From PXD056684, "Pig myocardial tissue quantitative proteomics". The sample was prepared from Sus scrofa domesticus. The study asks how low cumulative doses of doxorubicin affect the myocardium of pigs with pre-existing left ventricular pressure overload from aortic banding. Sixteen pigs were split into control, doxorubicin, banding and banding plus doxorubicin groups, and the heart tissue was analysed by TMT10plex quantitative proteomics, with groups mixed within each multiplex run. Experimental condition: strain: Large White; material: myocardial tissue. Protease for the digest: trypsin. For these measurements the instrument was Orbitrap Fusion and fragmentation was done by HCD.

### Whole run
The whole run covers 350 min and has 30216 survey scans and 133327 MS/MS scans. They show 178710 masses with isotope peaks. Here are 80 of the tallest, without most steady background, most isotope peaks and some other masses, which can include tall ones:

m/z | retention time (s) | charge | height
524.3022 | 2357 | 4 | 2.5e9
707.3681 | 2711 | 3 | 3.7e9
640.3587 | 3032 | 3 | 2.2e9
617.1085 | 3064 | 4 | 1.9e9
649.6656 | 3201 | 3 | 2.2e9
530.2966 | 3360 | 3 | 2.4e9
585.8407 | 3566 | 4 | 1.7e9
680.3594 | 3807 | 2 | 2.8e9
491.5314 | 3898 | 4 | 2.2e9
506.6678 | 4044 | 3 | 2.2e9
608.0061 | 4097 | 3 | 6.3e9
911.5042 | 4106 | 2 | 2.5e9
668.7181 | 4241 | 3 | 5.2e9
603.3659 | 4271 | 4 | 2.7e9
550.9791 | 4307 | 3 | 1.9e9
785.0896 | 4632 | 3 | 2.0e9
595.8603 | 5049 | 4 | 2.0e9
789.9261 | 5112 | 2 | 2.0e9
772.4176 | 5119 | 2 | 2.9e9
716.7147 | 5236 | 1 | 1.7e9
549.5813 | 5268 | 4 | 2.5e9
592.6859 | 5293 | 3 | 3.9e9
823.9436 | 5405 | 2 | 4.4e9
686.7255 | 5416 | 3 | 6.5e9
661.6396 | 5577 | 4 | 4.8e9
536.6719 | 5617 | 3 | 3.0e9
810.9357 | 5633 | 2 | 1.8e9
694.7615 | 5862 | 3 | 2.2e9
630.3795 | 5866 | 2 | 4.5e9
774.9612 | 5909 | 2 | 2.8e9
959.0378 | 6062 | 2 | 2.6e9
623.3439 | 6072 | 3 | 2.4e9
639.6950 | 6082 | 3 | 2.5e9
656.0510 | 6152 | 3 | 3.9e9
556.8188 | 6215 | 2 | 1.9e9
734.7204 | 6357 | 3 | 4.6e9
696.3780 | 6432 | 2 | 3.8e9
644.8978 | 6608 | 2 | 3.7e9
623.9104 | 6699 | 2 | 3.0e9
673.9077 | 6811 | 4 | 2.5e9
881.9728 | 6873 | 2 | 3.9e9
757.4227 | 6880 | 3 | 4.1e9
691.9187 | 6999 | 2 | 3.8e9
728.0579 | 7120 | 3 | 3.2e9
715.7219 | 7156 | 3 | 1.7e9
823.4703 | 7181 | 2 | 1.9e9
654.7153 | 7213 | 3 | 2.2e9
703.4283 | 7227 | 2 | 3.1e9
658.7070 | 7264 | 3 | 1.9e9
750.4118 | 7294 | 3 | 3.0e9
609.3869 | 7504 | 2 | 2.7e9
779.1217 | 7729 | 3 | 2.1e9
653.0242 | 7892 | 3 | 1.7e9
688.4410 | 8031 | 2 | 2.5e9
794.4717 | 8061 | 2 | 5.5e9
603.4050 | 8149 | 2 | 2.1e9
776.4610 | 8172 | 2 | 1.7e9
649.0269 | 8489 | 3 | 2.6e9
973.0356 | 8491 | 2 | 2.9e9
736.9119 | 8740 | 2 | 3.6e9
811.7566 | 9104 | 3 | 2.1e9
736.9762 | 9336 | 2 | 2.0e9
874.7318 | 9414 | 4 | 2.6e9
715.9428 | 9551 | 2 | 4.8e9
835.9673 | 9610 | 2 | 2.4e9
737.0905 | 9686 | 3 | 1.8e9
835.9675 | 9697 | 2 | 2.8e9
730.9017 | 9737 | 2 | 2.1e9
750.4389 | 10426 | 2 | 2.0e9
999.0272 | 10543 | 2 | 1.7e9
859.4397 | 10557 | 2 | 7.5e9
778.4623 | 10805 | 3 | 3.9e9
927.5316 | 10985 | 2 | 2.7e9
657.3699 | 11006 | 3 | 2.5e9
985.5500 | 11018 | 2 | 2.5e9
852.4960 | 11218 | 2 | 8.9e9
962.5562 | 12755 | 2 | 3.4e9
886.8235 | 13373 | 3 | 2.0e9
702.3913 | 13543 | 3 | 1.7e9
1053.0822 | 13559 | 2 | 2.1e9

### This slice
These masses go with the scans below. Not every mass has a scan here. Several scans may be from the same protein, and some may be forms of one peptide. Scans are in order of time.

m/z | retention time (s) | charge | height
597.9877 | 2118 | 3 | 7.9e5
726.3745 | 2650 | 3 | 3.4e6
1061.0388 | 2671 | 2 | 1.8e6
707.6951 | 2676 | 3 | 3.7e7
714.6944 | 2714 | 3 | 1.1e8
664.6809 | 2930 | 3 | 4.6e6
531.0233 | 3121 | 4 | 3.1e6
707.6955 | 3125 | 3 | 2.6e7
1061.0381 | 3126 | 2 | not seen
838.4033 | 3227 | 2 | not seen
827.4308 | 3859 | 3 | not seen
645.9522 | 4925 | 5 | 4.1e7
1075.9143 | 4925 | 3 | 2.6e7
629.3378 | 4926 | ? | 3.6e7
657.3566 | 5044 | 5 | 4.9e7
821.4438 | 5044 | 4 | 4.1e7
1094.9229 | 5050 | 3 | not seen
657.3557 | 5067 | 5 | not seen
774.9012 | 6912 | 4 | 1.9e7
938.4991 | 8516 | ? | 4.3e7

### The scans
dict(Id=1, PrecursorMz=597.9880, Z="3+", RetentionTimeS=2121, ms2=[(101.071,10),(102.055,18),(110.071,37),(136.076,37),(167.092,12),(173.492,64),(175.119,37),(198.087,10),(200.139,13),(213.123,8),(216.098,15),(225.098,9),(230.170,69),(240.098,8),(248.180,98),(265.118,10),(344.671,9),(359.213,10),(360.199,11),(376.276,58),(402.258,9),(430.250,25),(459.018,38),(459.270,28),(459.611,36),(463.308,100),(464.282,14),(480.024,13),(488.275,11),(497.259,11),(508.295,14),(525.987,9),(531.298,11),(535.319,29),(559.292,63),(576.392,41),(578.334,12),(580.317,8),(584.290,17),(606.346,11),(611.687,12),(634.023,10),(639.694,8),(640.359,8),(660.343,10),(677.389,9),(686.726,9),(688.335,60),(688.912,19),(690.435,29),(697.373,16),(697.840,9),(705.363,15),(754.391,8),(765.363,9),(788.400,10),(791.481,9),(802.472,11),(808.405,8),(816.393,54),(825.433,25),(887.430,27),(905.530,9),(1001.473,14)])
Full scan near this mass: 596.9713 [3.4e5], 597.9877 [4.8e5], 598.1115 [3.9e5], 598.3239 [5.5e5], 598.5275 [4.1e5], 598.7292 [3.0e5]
Marked peaks:
- 376.276: y1 +K[TMT6plex]
- 463.308: y2 +S
- 576.392: y3 +L
- 690.435: y4 +N
- 791.481: y5 +T
- 905.530: y6 +N
- 359.213: b1 +[TMT6plex]-E
- 430.250: b2 +A
- 559.292: b3 +E
- 688.335: b4 +E
- 816.393: b5 +Q
- 887.430: b6 +A
- 1001.473: b7 +N
- 402.258: a2
- 531.298: a3
- 660.343: a4
- 788.400: a5
- 101.071: immonium Q
- 102.055: immonium E
- 230.170: intact tag
Match: [TMT6plex]-EAEEQANTNLSK[TMT6plex] (99%)
Protein: Myosin-7 (MYH7, P79293)

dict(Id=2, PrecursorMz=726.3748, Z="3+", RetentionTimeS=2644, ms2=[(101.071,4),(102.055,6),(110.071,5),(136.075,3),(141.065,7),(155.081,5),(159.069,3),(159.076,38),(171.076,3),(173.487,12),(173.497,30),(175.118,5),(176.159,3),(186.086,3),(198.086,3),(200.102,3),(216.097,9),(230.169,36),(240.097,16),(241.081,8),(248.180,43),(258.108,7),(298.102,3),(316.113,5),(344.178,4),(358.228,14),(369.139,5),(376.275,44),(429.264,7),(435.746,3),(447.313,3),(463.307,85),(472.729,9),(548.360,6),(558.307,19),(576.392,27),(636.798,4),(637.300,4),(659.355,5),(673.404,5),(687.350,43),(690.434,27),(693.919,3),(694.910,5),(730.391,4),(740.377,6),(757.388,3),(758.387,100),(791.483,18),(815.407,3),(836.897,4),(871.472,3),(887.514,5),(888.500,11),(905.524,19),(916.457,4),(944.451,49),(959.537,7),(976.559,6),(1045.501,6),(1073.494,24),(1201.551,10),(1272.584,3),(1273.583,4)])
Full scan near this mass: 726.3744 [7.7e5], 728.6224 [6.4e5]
Compared with scan 1, this peptide measures about 385.16 Da heavier. The peaks in common include scan 1's y1, y2, y3, y4, y5 and y6. Moved by the same mass: that scan's b3 to 944.451 (b6 here), b4 to 1073.494 (b7 here), b5 to 1201.551 (b8 here), b6 to 1272.584 (b9 here).
Marked peaks:
- 376.275: y1 +K[TMT6plex]
- 463.307: y2 +S
- 576.392: y3 +L
- 690.434: y4 +N
- 791.483: y5 +T
- 905.524: y6 +N
- 976.559: y7 +A
- 358.228: b1 +[TMT6plex]-Q
- 429.264: b2 +A
- 558.307: b3 +E
- 687.350: b4 +E
- 758.387: b5 +A
- 944.451: b6 +E[Carbamidomethyl]
- 1073.494: b7 +E
- 1201.551: b8 +Q
- 1272.584: b9 +A
- 673.404: y4-NH3
- 887.514: y6-H2O
- 888.500: y6-NH3
- 959.537: y7-NH3
- 740.377: b5-H2O
- 659.355: a4
- 730.391: a5
- 916.457: a6
- 1045.501: a7
- 186.086: internal-AN
- 198.086: internal-NT-H2O
- 200.102: internal-QA
- 216.097: internal-NT
- 240.097: internal-AE[Carbamidomethyl]-H2O
- 258.108: internal-AE[Carbamidomethyl]
- 298.102: internal-E[Carbamidomethyl]E-H2O
- 316.113: internal-E[Carbamidomethyl]E
- 101.071: immonium Q
- 102.055: immonium E
- 230.169: intact tag
- 1273.583: b9 iso1
Match: [TMT6plex]-QAEEAE[Carbamidomethyl]EQANTNLSK[TMT6plex] (75%)
Protein: Myosin-7 (MYH7, P79293), if the peptide is right

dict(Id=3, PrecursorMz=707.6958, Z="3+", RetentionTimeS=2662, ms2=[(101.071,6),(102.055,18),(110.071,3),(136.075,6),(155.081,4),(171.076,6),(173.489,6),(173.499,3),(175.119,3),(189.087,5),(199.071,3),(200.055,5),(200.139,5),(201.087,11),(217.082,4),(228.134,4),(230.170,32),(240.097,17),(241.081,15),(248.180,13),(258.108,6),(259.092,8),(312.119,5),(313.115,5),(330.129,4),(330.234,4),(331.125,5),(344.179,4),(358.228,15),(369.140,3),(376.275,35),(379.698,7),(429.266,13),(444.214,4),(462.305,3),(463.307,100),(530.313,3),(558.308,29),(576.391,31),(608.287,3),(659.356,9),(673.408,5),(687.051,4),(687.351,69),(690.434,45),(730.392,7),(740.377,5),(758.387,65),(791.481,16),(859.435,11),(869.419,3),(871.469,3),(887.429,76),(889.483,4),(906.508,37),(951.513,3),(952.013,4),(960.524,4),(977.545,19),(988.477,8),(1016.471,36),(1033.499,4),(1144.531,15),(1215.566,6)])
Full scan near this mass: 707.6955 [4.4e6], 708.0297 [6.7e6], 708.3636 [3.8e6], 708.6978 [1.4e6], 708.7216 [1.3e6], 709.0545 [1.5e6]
Against scan 1, the neutral mass is about 329.12 Da heavier. Recurring here: scan 1's y1, y2, y3, y4 and y5.
Marked peaks:
- 376.275: y1 +K[TMT6plex]
- 463.307: y2 +S
- 576.391: y3 +L
- 690.434: y4 +N
- 791.481: y5 +T
- 906.508: y6 +N[Deamidated]
- 977.545: y7 +A
- 358.228: b1 +[TMT6plex]-Q
- 429.266: b2 +A
- 558.308: b3 +E
- 687.351: b4 +E
- 758.387: b5 +A
- 887.429: b6 +E
- 1016.471: b7 +E
- 1144.531: b8 +Q
- 1215.566: b9 +A
- 673.408: y4-NH3
- 889.483: y6-NH3
- 960.524: y7-NH3
- 740.377: b5-H2O
- 869.419: b6-H2O
- 330.234: a1
- 530.313: a3
- 659.356: a4
- 730.392: a5
- 859.435: a6
- 988.477: a7
- 189.087: internal-N[Deamidated]T-CO
- 199.071: internal-N[Deamidated]T-H2O
- 200.139: internal-NL-CO
- 201.087: internal-AE
- 217.082: internal-N[Deamidated]T
- 228.134: internal-NL
- 240.097: internal-EQ-H2O
- 241.081: internal-EE-H2O
- 258.108: internal-EQ
- 259.092: internal-EE
- 312.119: internal-AEE-H2O
- 313.115: internal-N[Deamidated]TN-H2O
- 330.129: internal-AEE
- 331.125: internal-N[Deamidated]TN
- 101.071: immonium Q
- 102.055: immonium E
- 230.170: intact tag
Match: [TMT6plex]-QAEEAEEQAN[Deamidated]TNLSK[TMT6plex] (98%)
Protein: Myosin-7 (MYH7, P79293)

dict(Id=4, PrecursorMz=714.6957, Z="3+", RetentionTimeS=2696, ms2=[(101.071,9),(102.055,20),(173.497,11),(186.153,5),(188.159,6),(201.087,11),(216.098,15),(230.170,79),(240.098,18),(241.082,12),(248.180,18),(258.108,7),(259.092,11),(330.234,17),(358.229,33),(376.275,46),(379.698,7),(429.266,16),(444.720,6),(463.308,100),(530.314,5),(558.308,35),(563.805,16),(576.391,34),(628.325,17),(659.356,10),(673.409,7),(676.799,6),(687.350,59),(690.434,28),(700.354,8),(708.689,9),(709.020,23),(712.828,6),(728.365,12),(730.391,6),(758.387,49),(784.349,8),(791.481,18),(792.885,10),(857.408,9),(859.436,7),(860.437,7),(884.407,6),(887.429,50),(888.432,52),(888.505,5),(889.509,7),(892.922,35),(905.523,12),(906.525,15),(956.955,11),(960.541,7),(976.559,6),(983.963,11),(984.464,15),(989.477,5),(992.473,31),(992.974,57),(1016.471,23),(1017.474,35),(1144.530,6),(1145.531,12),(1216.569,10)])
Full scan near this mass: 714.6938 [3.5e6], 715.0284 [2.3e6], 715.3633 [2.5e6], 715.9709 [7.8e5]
Marked peaks: -
Match: no confident match

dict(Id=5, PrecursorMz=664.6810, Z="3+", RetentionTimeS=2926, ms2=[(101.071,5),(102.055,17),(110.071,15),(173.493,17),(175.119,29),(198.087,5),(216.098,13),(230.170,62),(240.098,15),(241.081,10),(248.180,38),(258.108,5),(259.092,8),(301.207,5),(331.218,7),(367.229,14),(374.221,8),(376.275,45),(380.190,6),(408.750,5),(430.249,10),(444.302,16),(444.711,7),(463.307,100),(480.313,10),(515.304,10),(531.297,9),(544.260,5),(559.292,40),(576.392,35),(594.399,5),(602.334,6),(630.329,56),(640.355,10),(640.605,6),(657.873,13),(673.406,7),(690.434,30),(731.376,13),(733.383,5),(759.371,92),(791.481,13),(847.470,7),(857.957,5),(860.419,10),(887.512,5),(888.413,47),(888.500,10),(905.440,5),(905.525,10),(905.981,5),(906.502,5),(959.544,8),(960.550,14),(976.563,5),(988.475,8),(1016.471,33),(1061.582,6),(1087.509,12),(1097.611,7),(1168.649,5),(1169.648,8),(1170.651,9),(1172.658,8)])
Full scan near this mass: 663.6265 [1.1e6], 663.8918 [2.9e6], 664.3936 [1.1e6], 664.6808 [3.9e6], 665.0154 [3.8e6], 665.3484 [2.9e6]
Compared with scan 1, the neutral mass is about 200.08 Da heavier. Shared peaks include scan 1's y1, y2, y3, y4, y5 and y6. Moved by the same mass: scan 1's b1 to 559.292 (b3 here), b2 to 630.329 (b4 here), b3 to 759.371 (b5 here), b4 to 888.413 (b6 here), b5 to 1016.471 (b7 here).
Marked peaks:
- 376.275: y1 +K[TMT6plex]
- 463.307: y2 +S
- 576.392: y3 +L
- 690.434: y4 +N
- 791.481: y5 +T
- 905.525: y6 +N
- 976.563: y7 +A
- 301.207: b1 +[TMT6plex]-A
- 430.249: b2 +E
- 559.292: b3 +E
- 630.329: b4 +A
- 759.371: b5 +E
- 888.413: b6 +E
- 1016.471: b7 +Q
- 1087.509: b8 +A
- 673.406: y4-NH3
- 887.512: y6-H2O
- 888.500: y6-NH3
- 531.297: a3
- 602.334: a4
- 731.376: a5
- 860.419: a6
- 988.475: a7
- 198.087: internal-NT-H2O
- 216.098: internal-NT
- 240.098: internal-EQ-H2O
- 241.081: internal-EE-H2O
- 258.108: internal-EQ
- 259.092: internal-EE
- 101.071: immonium Q
- 102.055: immonium E
- 230.170: intact tag
Match: [TMT6plex]-AEEAEEQANTNLSK[TMT6plex] (99%)
Protein: Myosin-7 (MYH7, P79293)

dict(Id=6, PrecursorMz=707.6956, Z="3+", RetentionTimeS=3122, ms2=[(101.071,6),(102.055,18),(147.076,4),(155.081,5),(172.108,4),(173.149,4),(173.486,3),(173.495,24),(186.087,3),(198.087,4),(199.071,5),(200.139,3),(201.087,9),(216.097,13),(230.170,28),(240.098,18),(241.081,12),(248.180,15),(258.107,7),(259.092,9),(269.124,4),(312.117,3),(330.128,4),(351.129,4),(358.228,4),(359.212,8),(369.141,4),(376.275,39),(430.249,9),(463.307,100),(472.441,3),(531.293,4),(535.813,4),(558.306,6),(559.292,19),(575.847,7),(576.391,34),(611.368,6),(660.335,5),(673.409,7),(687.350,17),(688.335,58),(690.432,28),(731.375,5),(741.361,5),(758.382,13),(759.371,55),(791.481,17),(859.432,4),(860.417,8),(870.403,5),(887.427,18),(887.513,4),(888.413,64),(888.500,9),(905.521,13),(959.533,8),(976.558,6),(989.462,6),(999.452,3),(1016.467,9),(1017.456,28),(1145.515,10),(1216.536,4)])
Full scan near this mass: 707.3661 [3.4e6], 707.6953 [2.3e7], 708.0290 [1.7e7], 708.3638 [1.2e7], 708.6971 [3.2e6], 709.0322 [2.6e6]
The same precursor as scan 3, but 8 min later. A modification may sit on another residue here, which would move the fragments between the two sites. The peaks in common include that scan's y1, y2, y3, y4 and y5.
Marked peaks:
- 376.275: y1 +K[TMT6plex]
- 463.307: y2 +S
- 576.391: y3 +L
- 690.432: y4 +N
- 791.481: y5 +T
- 905.521: y6 +N
- 976.558: y7 +A
- 359.212: b1 +[TMT6plex]-Q[Deamidated]
- 430.249: b2 +A
- 559.292: b3 +E
- 688.335: b4 +E
- 759.371: b5 +A
- 888.413: b6 +E
- 1017.456: b7 +E
- 1145.515: b8 +Q
- 673.409: y4-NH3
- 887.513: y6-H2O
- 888.500: y6-NH3
- 959.533: y7-NH3
- 741.361: b5-H2O
- 870.403: b6-H2O
- 999.452: b7-H2O
- 531.293: a3
- 660.335: a4
- 731.375: a5
- 860.417: a6
- 989.462: a7
- 186.087: internal-AN
- 198.087: internal-NT-H2O
- 201.087: internal-AE
- 216.097: internal-NT
- 240.098: internal-EQ-H2O
- 241.081: internal-EE-H2O
- 258.107: internal-EQ
- 259.092: internal-EE
- 312.117: internal-AEE-H2O
- 330.128: internal-AEE
- 101.071: immonium Q
- 102.055: immonium E
- 230.170: intact tag
Match: [TMT6plex]-Q[Deamidated]AEEAEEQANTNLSK[TMT6plex] (99%)
Protein: Myosin-7 (MYH7, P79293)

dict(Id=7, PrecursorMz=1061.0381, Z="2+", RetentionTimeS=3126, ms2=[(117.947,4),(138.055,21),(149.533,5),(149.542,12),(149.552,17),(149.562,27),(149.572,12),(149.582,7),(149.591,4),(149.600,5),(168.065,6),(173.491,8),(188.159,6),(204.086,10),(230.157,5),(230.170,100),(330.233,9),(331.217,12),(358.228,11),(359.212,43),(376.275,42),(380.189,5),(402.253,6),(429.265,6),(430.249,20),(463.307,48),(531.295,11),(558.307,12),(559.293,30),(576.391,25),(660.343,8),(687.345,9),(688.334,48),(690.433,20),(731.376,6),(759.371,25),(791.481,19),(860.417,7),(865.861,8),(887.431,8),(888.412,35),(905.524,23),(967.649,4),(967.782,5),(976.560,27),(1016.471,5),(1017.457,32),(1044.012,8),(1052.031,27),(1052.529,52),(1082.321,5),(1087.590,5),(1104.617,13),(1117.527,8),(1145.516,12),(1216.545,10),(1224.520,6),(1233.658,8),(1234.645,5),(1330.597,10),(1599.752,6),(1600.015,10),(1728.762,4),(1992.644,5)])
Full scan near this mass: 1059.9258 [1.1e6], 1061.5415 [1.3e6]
The same neutral mass as scan 6, in a different charge state and at about the same time. Recurring here: scan 6's b8, y1, y2, y3, y4, y5, y6 and y7.
Marked peaks:
- 376.275: y1 +K[TMT6plex]
- 463.307: y2 +S
- 576.391: y3 +L
- 690.433: y4 +N
- 791.481: y5 +T
- 905.524: y6 +N
- 976.560: y7 +A
- 1104.617: y8 +Q
- 1233.658: y9 +E
- 359.212: b1 +[TMT6plex]-Q[Deamidated]
- 430.249: b2 +A
- 559.293: b3 +E
- 688.334: b4 +E
- 759.371: b5 +A
- 888.412: b6 +E
- 1017.457: b7 +E
- 1145.516: b8 +Q
- 1216.545: b9 +A
- 1330.597: b10 +N
- 1087.590: y8-NH3
- 1728.762: b14-NH3
- 331.217: a1
- 402.253: a2
- 531.295: a3
- 660.343: a4
- 731.376: a5
- 860.417: a6
- 1052.031: precursor-H2O²⁺
- 1052.529: precursor-NH3²⁺
- 230.170: intact tag
Match: [TMT6plex]-Q[Deamidated]AEEAEEQANTNLSK[TMT6plex] (98%)
Protein: Myosin-7 (MYH7, P79293)

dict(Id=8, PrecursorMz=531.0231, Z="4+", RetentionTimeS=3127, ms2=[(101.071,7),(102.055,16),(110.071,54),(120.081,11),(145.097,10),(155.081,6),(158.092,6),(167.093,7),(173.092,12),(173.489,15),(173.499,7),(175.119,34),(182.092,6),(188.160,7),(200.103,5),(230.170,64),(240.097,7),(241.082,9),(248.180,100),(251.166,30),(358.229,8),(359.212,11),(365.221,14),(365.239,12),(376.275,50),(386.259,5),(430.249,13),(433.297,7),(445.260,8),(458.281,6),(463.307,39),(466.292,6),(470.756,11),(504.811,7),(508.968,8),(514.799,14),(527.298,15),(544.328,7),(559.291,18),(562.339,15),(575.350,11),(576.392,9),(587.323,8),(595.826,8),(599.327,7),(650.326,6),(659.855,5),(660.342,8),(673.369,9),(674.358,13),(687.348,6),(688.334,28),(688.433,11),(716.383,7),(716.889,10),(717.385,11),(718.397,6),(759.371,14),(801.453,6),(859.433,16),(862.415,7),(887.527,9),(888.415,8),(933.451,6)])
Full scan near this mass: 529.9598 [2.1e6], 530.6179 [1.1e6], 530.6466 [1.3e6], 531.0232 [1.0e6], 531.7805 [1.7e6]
The same neutral mass as scan 7, at another charge and at about the same time. Shared peaks include scan 7's b2, b3, b4, b5, b6, y1, y2 and y3.
Marked peaks:
- 376.275: y1 +K[TMT6plex]
- 463.307: y2 +S
- 576.392: y3 +L
- 359.212: b1 +[TMT6plex]-Q[Deamidated]
- 430.249: b2 +A
- 559.291: b3 +E
- 688.334: b4 +E
- 759.371: b5 +A
- 888.415: b6 +E
- 660.342: a4
- 101.071: immonium Q
- 102.055: immonium E
- 230.170: intact tag
Match: [TMT6plex]-Q[Deamidated]AEEAEEQANTNLSK[TMT6plex] (98%)
Protein: Myosin-7 (MYH7, P79293)

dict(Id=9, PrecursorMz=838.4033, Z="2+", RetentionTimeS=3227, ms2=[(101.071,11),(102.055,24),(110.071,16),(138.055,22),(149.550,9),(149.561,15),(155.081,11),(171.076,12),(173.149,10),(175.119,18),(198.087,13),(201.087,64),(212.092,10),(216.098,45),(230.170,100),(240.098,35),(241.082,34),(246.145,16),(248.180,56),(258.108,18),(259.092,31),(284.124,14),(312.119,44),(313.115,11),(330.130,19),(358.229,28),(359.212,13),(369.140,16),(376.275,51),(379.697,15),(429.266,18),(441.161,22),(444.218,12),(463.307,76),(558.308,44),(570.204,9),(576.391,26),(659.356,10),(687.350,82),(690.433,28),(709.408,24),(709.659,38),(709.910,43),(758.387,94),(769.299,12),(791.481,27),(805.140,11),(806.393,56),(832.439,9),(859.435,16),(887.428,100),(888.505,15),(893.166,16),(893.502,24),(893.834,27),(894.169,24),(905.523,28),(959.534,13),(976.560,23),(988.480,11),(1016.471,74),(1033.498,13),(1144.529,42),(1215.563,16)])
Compared with scan 3, this peptide measures about 445.27 Da lighter. Shared peaks include that scan's b2, b3, b4, b5, b6, b7, b8 and b9.
Marked peaks:
- 246.145: y2 +NL
- 358.229: b1 +[TMT6plex]-Q
- 429.266: b2 +A
- 558.308: b3 +E
- 687.350: b4 +E
- 758.387: b5 +A
- 887.428: b6 +E
- 1016.471: b7 +E
- 1144.529: b8 +Q
- 1215.563: b9 +A
- 659.356: a4
- 859.435: a6
- 988.480: a7
- 312.119: internal-AEE-H2O
- 330.130: internal-AEE
- 101.071: immonium Q
- 102.055: immonium E
- 230.170: intact tag
Match: [TMT6plex]-QAEEAEEQANTNL (99%)
Protein: Myosin-7 (MYH7, P79293)

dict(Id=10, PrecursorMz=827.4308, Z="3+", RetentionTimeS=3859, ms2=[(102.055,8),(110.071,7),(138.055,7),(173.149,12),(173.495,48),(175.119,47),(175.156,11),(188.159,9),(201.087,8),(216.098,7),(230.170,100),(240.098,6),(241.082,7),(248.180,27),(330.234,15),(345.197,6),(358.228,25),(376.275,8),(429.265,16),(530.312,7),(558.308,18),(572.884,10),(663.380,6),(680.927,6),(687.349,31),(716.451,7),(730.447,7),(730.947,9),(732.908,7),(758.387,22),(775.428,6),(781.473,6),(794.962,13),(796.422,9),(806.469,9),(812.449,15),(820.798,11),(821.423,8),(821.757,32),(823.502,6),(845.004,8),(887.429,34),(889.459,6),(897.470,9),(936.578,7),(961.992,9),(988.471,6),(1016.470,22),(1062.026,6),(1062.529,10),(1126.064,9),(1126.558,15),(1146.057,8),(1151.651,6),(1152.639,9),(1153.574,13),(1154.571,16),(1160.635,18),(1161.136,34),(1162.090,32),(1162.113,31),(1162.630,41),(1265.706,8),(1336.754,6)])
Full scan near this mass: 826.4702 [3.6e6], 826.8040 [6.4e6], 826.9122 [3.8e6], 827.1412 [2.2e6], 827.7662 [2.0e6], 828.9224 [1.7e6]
Marked peaks: -
Match: no reliable match

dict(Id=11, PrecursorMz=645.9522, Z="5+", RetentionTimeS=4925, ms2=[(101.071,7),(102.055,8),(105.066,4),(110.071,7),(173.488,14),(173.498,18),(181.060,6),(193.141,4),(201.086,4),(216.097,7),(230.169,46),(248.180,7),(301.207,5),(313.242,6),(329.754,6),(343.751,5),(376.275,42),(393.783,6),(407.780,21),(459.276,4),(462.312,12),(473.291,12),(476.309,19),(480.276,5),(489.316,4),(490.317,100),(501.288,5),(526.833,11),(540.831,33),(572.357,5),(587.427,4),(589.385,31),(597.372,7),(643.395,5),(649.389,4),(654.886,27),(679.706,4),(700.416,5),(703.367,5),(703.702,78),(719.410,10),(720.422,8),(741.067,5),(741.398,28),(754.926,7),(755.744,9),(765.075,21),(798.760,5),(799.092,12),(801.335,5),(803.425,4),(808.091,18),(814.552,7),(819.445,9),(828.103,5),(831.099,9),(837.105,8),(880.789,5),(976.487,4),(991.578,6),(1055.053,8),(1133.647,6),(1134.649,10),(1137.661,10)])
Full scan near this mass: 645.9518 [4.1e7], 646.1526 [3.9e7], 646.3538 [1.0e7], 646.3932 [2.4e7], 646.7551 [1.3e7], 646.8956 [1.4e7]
Marked peaks:
- 376.275: y1 +K[TMT6plex]
- 490.317: y2 +N
- 589.385: y3 +V
- 587.427: b1 +[TMT6plex]-K[TMT6plex]
- 343.751: b2²⁺ +V
- 814.552: b3 +Q
- 407.780: b3²⁺
- 476.309: b4²⁺ +H
- 540.831: b5²⁺ +E
- 597.372: b6²⁺ +L
- 654.886: b7²⁺ +D
- 719.410: b8²⁺ +E
- 754.926: b9²⁺ +A
- 819.445: b10²⁺ +E
- 1055.053: b14²⁺
- 703.702: b14³⁺
- 741.398: b15³⁺ +I
- 765.075: b16³⁺ +A
- 808.091: b17³⁺ +E
- 837.105: b18³⁺ +S
- 473.291: y2-NH3
- 572.357: y3-NH3
- 700.416: y4-NH3
- 201.086: internal-EA
- 216.097: internal-SQ
- 101.071: immonium Q
- 102.055: immonium E
- 110.071: immonium H
- 230.169: intact tag
Match: [TMT6plex]-K[TMT6plex]VQHELDEAEERADIAESQVNK[TMT6plex] (99%)
Protein: Myosin-7 (MYH7, P79293)
Further peaks fit a co-eluting peptide: [TMT6plex]-ASALAC[Carbamidomethyl]LK[TMT6plex]/2 at m/z 646.39, with b3 459.276, b5 643.395, y3 649.389, y4 720.422, b6 803.425, y7 991.578

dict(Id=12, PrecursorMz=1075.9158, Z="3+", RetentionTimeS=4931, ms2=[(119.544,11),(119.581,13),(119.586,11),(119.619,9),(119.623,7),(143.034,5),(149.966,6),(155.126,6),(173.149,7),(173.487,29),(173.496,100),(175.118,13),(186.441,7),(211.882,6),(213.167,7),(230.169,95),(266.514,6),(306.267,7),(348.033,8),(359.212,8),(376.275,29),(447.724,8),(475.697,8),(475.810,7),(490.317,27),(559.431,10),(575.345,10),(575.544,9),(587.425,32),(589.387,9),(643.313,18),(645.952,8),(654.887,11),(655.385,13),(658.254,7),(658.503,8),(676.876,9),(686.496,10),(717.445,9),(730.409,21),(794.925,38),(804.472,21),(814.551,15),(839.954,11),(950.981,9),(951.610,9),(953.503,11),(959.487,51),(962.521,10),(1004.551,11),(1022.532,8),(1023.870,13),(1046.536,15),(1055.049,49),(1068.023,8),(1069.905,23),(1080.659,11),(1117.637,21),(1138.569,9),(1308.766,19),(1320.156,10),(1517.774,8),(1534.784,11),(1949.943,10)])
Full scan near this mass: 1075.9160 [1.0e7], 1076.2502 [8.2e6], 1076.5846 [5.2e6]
Same neutral mass as scan 11, in a different charge state and at about the same time. Recurring here: that scan's b1, b3, b7²⁺, b14²⁺, y1, y2 and y3.
Marked peaks:
- 376.275: y1 +K[TMT6plex]
- 490.317: y2 +N
- 589.387: y3 +V
- 717.445: y4 +Q
- 804.472: y5 +S
- 1004.551: y7 +AE
- 1117.637: y8 +I
- 730.409: y11²⁺ +RAD
- 794.925: y12²⁺ +E
- 959.487: y15²⁺ +EAE
- 1320.156: y21²⁺
- 587.425: b1 +[TMT6plex]-K[TMT6plex]
- 686.496: b2 +V
- 814.551: b3 +Q
- 951.610: b4 +H
- 1080.659: b5 +E
- 1308.766: b7 +LD
- 654.887: b7²⁺
- 1055.049: b14²⁺
- 950.981: y15-NH3²⁺
- 953.503: b12-NH3²⁺
- 1046.536: b14-NH3²⁺
- 559.431: a1
- 658.503: a2
- 1069.905: precursor-H2O³⁺
- 230.169: intact tag
- 655.385: b7²⁺ iso1
Match: [TMT6plex]-K[TMT6plex]VQHELDEAEERADIAESQVNK[TMT6plex] (99%)
Protein: Myosin-7 (MYH7, P79293)

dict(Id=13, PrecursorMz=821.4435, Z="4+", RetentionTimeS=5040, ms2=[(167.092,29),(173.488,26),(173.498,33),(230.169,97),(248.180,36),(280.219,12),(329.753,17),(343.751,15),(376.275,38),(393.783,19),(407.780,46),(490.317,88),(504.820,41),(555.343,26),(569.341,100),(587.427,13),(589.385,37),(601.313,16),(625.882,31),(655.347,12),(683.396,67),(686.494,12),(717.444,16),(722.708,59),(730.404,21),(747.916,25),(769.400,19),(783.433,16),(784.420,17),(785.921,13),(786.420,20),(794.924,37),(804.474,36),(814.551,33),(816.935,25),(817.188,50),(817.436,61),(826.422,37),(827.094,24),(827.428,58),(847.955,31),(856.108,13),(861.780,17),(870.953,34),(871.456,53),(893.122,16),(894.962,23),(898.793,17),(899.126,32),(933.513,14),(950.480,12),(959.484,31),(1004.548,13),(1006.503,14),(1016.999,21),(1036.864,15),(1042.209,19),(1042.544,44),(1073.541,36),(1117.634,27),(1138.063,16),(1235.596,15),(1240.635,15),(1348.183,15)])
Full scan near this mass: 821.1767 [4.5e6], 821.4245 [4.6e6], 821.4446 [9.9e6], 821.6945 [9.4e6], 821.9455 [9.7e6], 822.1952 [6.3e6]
Against scan 12, the neutral mass is about 57.02 Da heavier. The peaks in common include that scan's y3, y4, y5, y7, y8, y11²⁺, y12²⁺ and y15²⁺. Shifted by that mass, divided by the ion's charge: scan 12's b7²⁺ to 683.396.
Marked peaks:
- 376.275: y1 +K[TMT6plex]
- 490.317: y2 +N
- 589.385: y3 +V
- 717.444: y4 +Q
- 804.474: y5 +S
- 933.513: y6 +E
- 1004.548: y7 +A
- 1117.634: y8 +I
- 730.404: y11²⁺ +RAD
- 794.924: y12²⁺ +E
- 894.962: y14²⁺ +AE
- 959.484: y15²⁺ +E
- 1016.999: y16²⁺ +D
- 1073.541: y17²⁺ +L
- 1138.063: y18²⁺ +E
- 587.427: b1 +[TMT6plex]-K[TMT6plex]
- 686.494: b2 +V
- 343.751: b2²⁺
- 814.551: b3 +Q
- 407.780: b3²⁺
- 504.820: b4²⁺ +H[Carbamidomethyl]
- 569.341: b5²⁺ +E
- 625.882: b6²⁺ +L
- 683.396: b7²⁺ +D
- 747.916: b8²⁺ +E
- 783.433: b9²⁺ +A
- 847.955: b10²⁺ +E
- 722.708: b14³⁺
- 827.094: b17³⁺ +IAE
- 856.108: b18³⁺ +S
- 898.793: b19³⁺ +Q
- 785.921: y12-H2O²⁺
- 950.480: y15-H2O²⁺
- 816.935: precursor-H2O⁴⁺
- 817.188: precursor-NH3⁴⁺
- 230.169: intact tag
- 786.420: y12-H2O²⁺ iso1
- 817.436: precursor-NH3⁴⁺ iso1
- 827.428: b17³⁺ iso1
- 899.126: b19³⁺ iso1
Match: [TMT6plex]-K[TMT6plex]VQH[Carbamidomethyl]ELDEAEERADIAESQVNK[TMT6plex] (90%)
Protein: Myosin-7 (MYH7, P79293)

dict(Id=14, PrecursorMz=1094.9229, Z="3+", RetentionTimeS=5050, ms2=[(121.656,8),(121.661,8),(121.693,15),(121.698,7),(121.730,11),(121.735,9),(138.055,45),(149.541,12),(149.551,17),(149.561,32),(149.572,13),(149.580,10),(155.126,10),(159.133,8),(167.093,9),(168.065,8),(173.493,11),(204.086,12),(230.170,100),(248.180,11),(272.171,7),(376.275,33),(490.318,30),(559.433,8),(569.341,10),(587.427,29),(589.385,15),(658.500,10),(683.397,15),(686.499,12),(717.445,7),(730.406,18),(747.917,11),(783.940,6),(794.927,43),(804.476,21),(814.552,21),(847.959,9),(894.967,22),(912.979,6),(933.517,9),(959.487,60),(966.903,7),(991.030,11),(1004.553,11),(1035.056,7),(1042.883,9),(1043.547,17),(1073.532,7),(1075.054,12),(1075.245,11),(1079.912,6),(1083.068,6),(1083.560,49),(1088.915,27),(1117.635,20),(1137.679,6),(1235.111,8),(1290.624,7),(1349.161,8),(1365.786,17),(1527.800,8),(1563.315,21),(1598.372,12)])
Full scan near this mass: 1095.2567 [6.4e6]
The same neutral mass as scan 13, in a different charge state and at about the same time. Shared peaks include that scan's y5, y6, y7, y8, y11²⁺, y12²⁺, y14²⁺ and y15²⁺.
Marked peaks:
- 376.275: y1 +K[TMT6plex]
- 490.318: y2 +N
- 589.385: y3 +V
- 717.445: y4 +Q
- 804.476: y5 +S
- 933.517: y6 +E
- 1004.553: y7 +A
- 1117.635: y8 +I
- 730.406: y11²⁺ +RAD
- 794.927: y12²⁺ +E
- 894.967: y14²⁺ +AE
- 959.487: y15²⁺ +E
- 1235.111: y19²⁺
- 587.427: b1 +[TMT6plex]-K[TMT6plex]
- 686.499: b2 +V
- 814.552: b3 +Q
- 1137.679: b5 +H[Carbamidomethyl]E
- 569.341: b5²⁺
- 1365.786: b7 +LD
- 683.397: b7²⁺
- 747.917: b8²⁺ +E
- 847.959: b10²⁺ +AE
- 1083.560: b14²⁺
- 1290.624: y20-NH3²⁺
- 1075.054: b14-NH3²⁺
- 559.433: a1
- 658.500: a2
- 1088.915: precursor-H2O³⁺
- 230.170: intact tag
Match: [TMT6plex]-K[TMT6plex]VQH[Carbamidomethyl]ELDEAEERADIAESQVNK[TMT6plex] (75%)
Protein: Myosin-7 (MYH7, P79293), if the peptide is right

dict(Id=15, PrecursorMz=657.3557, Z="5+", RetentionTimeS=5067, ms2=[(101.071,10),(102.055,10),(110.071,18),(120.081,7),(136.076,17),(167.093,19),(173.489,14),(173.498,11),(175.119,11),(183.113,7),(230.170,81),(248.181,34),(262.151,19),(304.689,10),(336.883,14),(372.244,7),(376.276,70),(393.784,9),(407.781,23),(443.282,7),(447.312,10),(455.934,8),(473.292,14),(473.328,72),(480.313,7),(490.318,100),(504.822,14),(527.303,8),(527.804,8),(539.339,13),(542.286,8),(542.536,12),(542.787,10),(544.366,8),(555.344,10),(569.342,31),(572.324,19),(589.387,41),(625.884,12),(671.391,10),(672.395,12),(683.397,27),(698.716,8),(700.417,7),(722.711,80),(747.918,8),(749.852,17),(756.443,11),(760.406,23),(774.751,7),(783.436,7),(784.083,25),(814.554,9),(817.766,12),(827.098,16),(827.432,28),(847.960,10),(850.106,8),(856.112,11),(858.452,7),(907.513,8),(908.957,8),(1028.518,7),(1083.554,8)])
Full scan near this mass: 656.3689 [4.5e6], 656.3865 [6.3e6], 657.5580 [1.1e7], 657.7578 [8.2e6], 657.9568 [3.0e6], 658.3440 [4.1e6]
Same neutral mass as scan 13, in a different charge state and at about the same time. Shared peaks include scan 13's b9²⁺, b10²⁺, b14³⁺, b17³⁺, b18³⁺, y1, y2 and y3.
Marked peaks:
- 376.276: y1 +K[TMT6plex]
- 490.318: y2 +N
- 589.387: y3 +V
- 814.554: b3 +[TMT6plex]-K[TMT6plex]VQ
- 407.781: b3²⁺
- 504.822: b4²⁺ +H[Carbamidomethyl]
- 336.883: b4³⁺
- 569.342: b5²⁺ +E
- 625.884: b6²⁺ +L
- 683.397: b7²⁺ +D
- 455.934: b7³⁺
- 747.918: b8²⁺ +E
- 783.436: b9²⁺ +A
- 847.960: b10²⁺ +E
- 1083.554: b14²⁺
- 722.711: b14³⁺
- 760.406: b15³⁺ +I
- 784.083: b16³⁺ +A
- 827.098: b17³⁺ +E
- 856.112: b18³⁺ +S
- 473.292: y2-NH3
- 700.417: y4-NH3
- 101.071: immonium Q
- 102.055: immonium E
- 110.071: immonium H
- 230.170: intact tag
- 827.432: b17³⁺ iso1
Match: [TMT6plex]-K[TMT6plex]VQH[Carbamidomethyl]ELDEAEERADIAESQVNK[TMT6plex] (90%)
Protein: Myosin-7 (MYH7, P79293)

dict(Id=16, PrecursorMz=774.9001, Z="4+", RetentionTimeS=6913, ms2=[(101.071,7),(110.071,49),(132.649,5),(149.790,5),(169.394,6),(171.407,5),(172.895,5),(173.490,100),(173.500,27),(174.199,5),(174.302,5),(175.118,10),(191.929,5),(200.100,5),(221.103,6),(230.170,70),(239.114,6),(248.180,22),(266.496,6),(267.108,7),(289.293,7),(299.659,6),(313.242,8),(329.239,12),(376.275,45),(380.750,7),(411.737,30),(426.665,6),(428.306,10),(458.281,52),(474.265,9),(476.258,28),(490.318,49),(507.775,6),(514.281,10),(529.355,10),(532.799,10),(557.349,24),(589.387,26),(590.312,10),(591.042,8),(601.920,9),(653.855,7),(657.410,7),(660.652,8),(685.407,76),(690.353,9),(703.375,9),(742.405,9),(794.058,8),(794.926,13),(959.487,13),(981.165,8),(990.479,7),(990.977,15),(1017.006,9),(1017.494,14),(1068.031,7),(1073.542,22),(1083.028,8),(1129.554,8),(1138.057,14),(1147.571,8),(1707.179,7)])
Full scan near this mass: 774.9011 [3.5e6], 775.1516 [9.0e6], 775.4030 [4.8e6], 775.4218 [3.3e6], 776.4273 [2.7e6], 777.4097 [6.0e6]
Compared with scan 11, this peptide measures about 129.15 Da lighter. Shared peaks include that scan's y1, y2 and y3. Moved by the same mass, divided by the ion's charge: scan 11's b1 to 458.281, b3 to 685.407, b4²⁺ to 411.737, b5²⁺ to 476.258, b6²⁺ to 532.799.
Marked peaks:
- 376.275: y1 +K[TMT6plex]
- 490.318: y2 +N
- 589.387: y3 +V
- 794.926: y12²⁺
- 959.487: y15²⁺ +EAE
- 1017.006: y16²⁺ +D
- 1073.542: y17²⁺ +L
- 1138.057: y18²⁺ +E
- 458.281: b1 +[TMT6plex]-K[Succinyl]
- 557.349: b2 +V
- 685.407: b3 +Q
- 411.737: b4²⁺ +H
- 476.258: b5²⁺ +E
- 532.799: b6²⁺ +L
- 590.312: b7²⁺ +D
- 690.353: b9²⁺ +EA
- 990.479: b14²⁺
- 660.652: b14³⁺
- 794.058: b18³⁺
- 1129.554: y18-NH3²⁺
- 529.355: a2
- 657.410: a3
- 239.114: internal-HE-CO
- 267.108: internal-HE
- 101.071: immonium Q
- 110.071: immonium H
- 230.170: intact tag
- 990.977: b14²⁺ iso1
Match: [TMT6plex]-K[Succinyl]VQHELDEAEERADIAESQVNK[TMT6plex] (90%)
Protein: Myosin-7 (MYH7, P79293)

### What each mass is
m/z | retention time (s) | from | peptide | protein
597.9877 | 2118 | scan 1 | [TMT6plex]-EAEEQANTNLSK[TMT6plex] | MYH7
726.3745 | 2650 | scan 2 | [TMT6plex]-QAEEAE[Carbamidomethyl]EQANTNLSK[TMT6plex] (uncertain) | MYH7, if the peptide is right
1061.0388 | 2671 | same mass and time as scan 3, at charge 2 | [TMT6plex]-QAEEAEEQAN[Deamidated]TNLSK[TMT6plex] | MYH7
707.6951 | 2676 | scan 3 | [TMT6plex]-QAEEAEEQAN[Deamidated]TNLSK[TMT6plex] | MYH7
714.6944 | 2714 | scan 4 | not assigned | -
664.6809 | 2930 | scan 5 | [TMT6plex]-AEEAEEQANTNLSK[TMT6plex] | MYH7
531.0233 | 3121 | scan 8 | [TMT6plex]-Q[Deamidated]AEEAEEQANTNLSK[TMT6plex] | MYH7
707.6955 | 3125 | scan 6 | [TMT6plex]-Q[Deamidated]AEEAEEQANTNLSK[TMT6plex] | MYH7
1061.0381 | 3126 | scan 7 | [TMT6plex]-Q[Deamidated]AEEAEEQANTNLSK[TMT6plex] | MYH7
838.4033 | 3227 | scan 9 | [TMT6plex]-QAEEAEEQANTNL | MYH7
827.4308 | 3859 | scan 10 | not assigned | -
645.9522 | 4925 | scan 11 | [TMT6plex]-K[TMT6plex]VQHELDEAEERADIAESQVNK[TMT6plex] | MYH7
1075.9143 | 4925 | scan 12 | [TMT6plex]-K[TMT6plex]VQHELDEAEERADIAESQVNK[TMT6plex] | MYH7
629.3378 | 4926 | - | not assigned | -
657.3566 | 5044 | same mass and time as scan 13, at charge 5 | [TMT6plex]-K[TMT6plex]VQH[Carbamidomethyl]ELDEAEERADIAESQVNK[TMT6plex] | MYH7
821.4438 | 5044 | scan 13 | [TMT6plex]-K[TMT6plex]VQH[Carbamidomethyl]ELDEAEERADIAESQVNK[TMT6plex] | MYH7
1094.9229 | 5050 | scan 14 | [TMT6plex]-K[TMT6plex]VQH[Carbamidomethyl]ELDEAEERADIAESQVNK[TMT6plex] (uncertain) | MYH7, if the peptide is right
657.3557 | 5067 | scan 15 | [TMT6plex]-K[TMT6plex]VQH[Carbamidomethyl]ELDEAEERADIAESQVNK[TMT6plex] | MYH7
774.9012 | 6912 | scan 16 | [TMT6plex]-K[Succinyl]VQHELDEAEERADIAESQVNK[TMT6plex] | MYH7
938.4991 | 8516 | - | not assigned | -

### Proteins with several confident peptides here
- Scans 1, 3, 5, 6, 7, 8, 9, 11, 12, 13, 15 and 16: 5 peptides of Myosin-7 (MYH7, P79293). These scans cover residues 1881-1895 and 1898-1919 of its 1935 residues. Scans 2 and 14 may belong here too.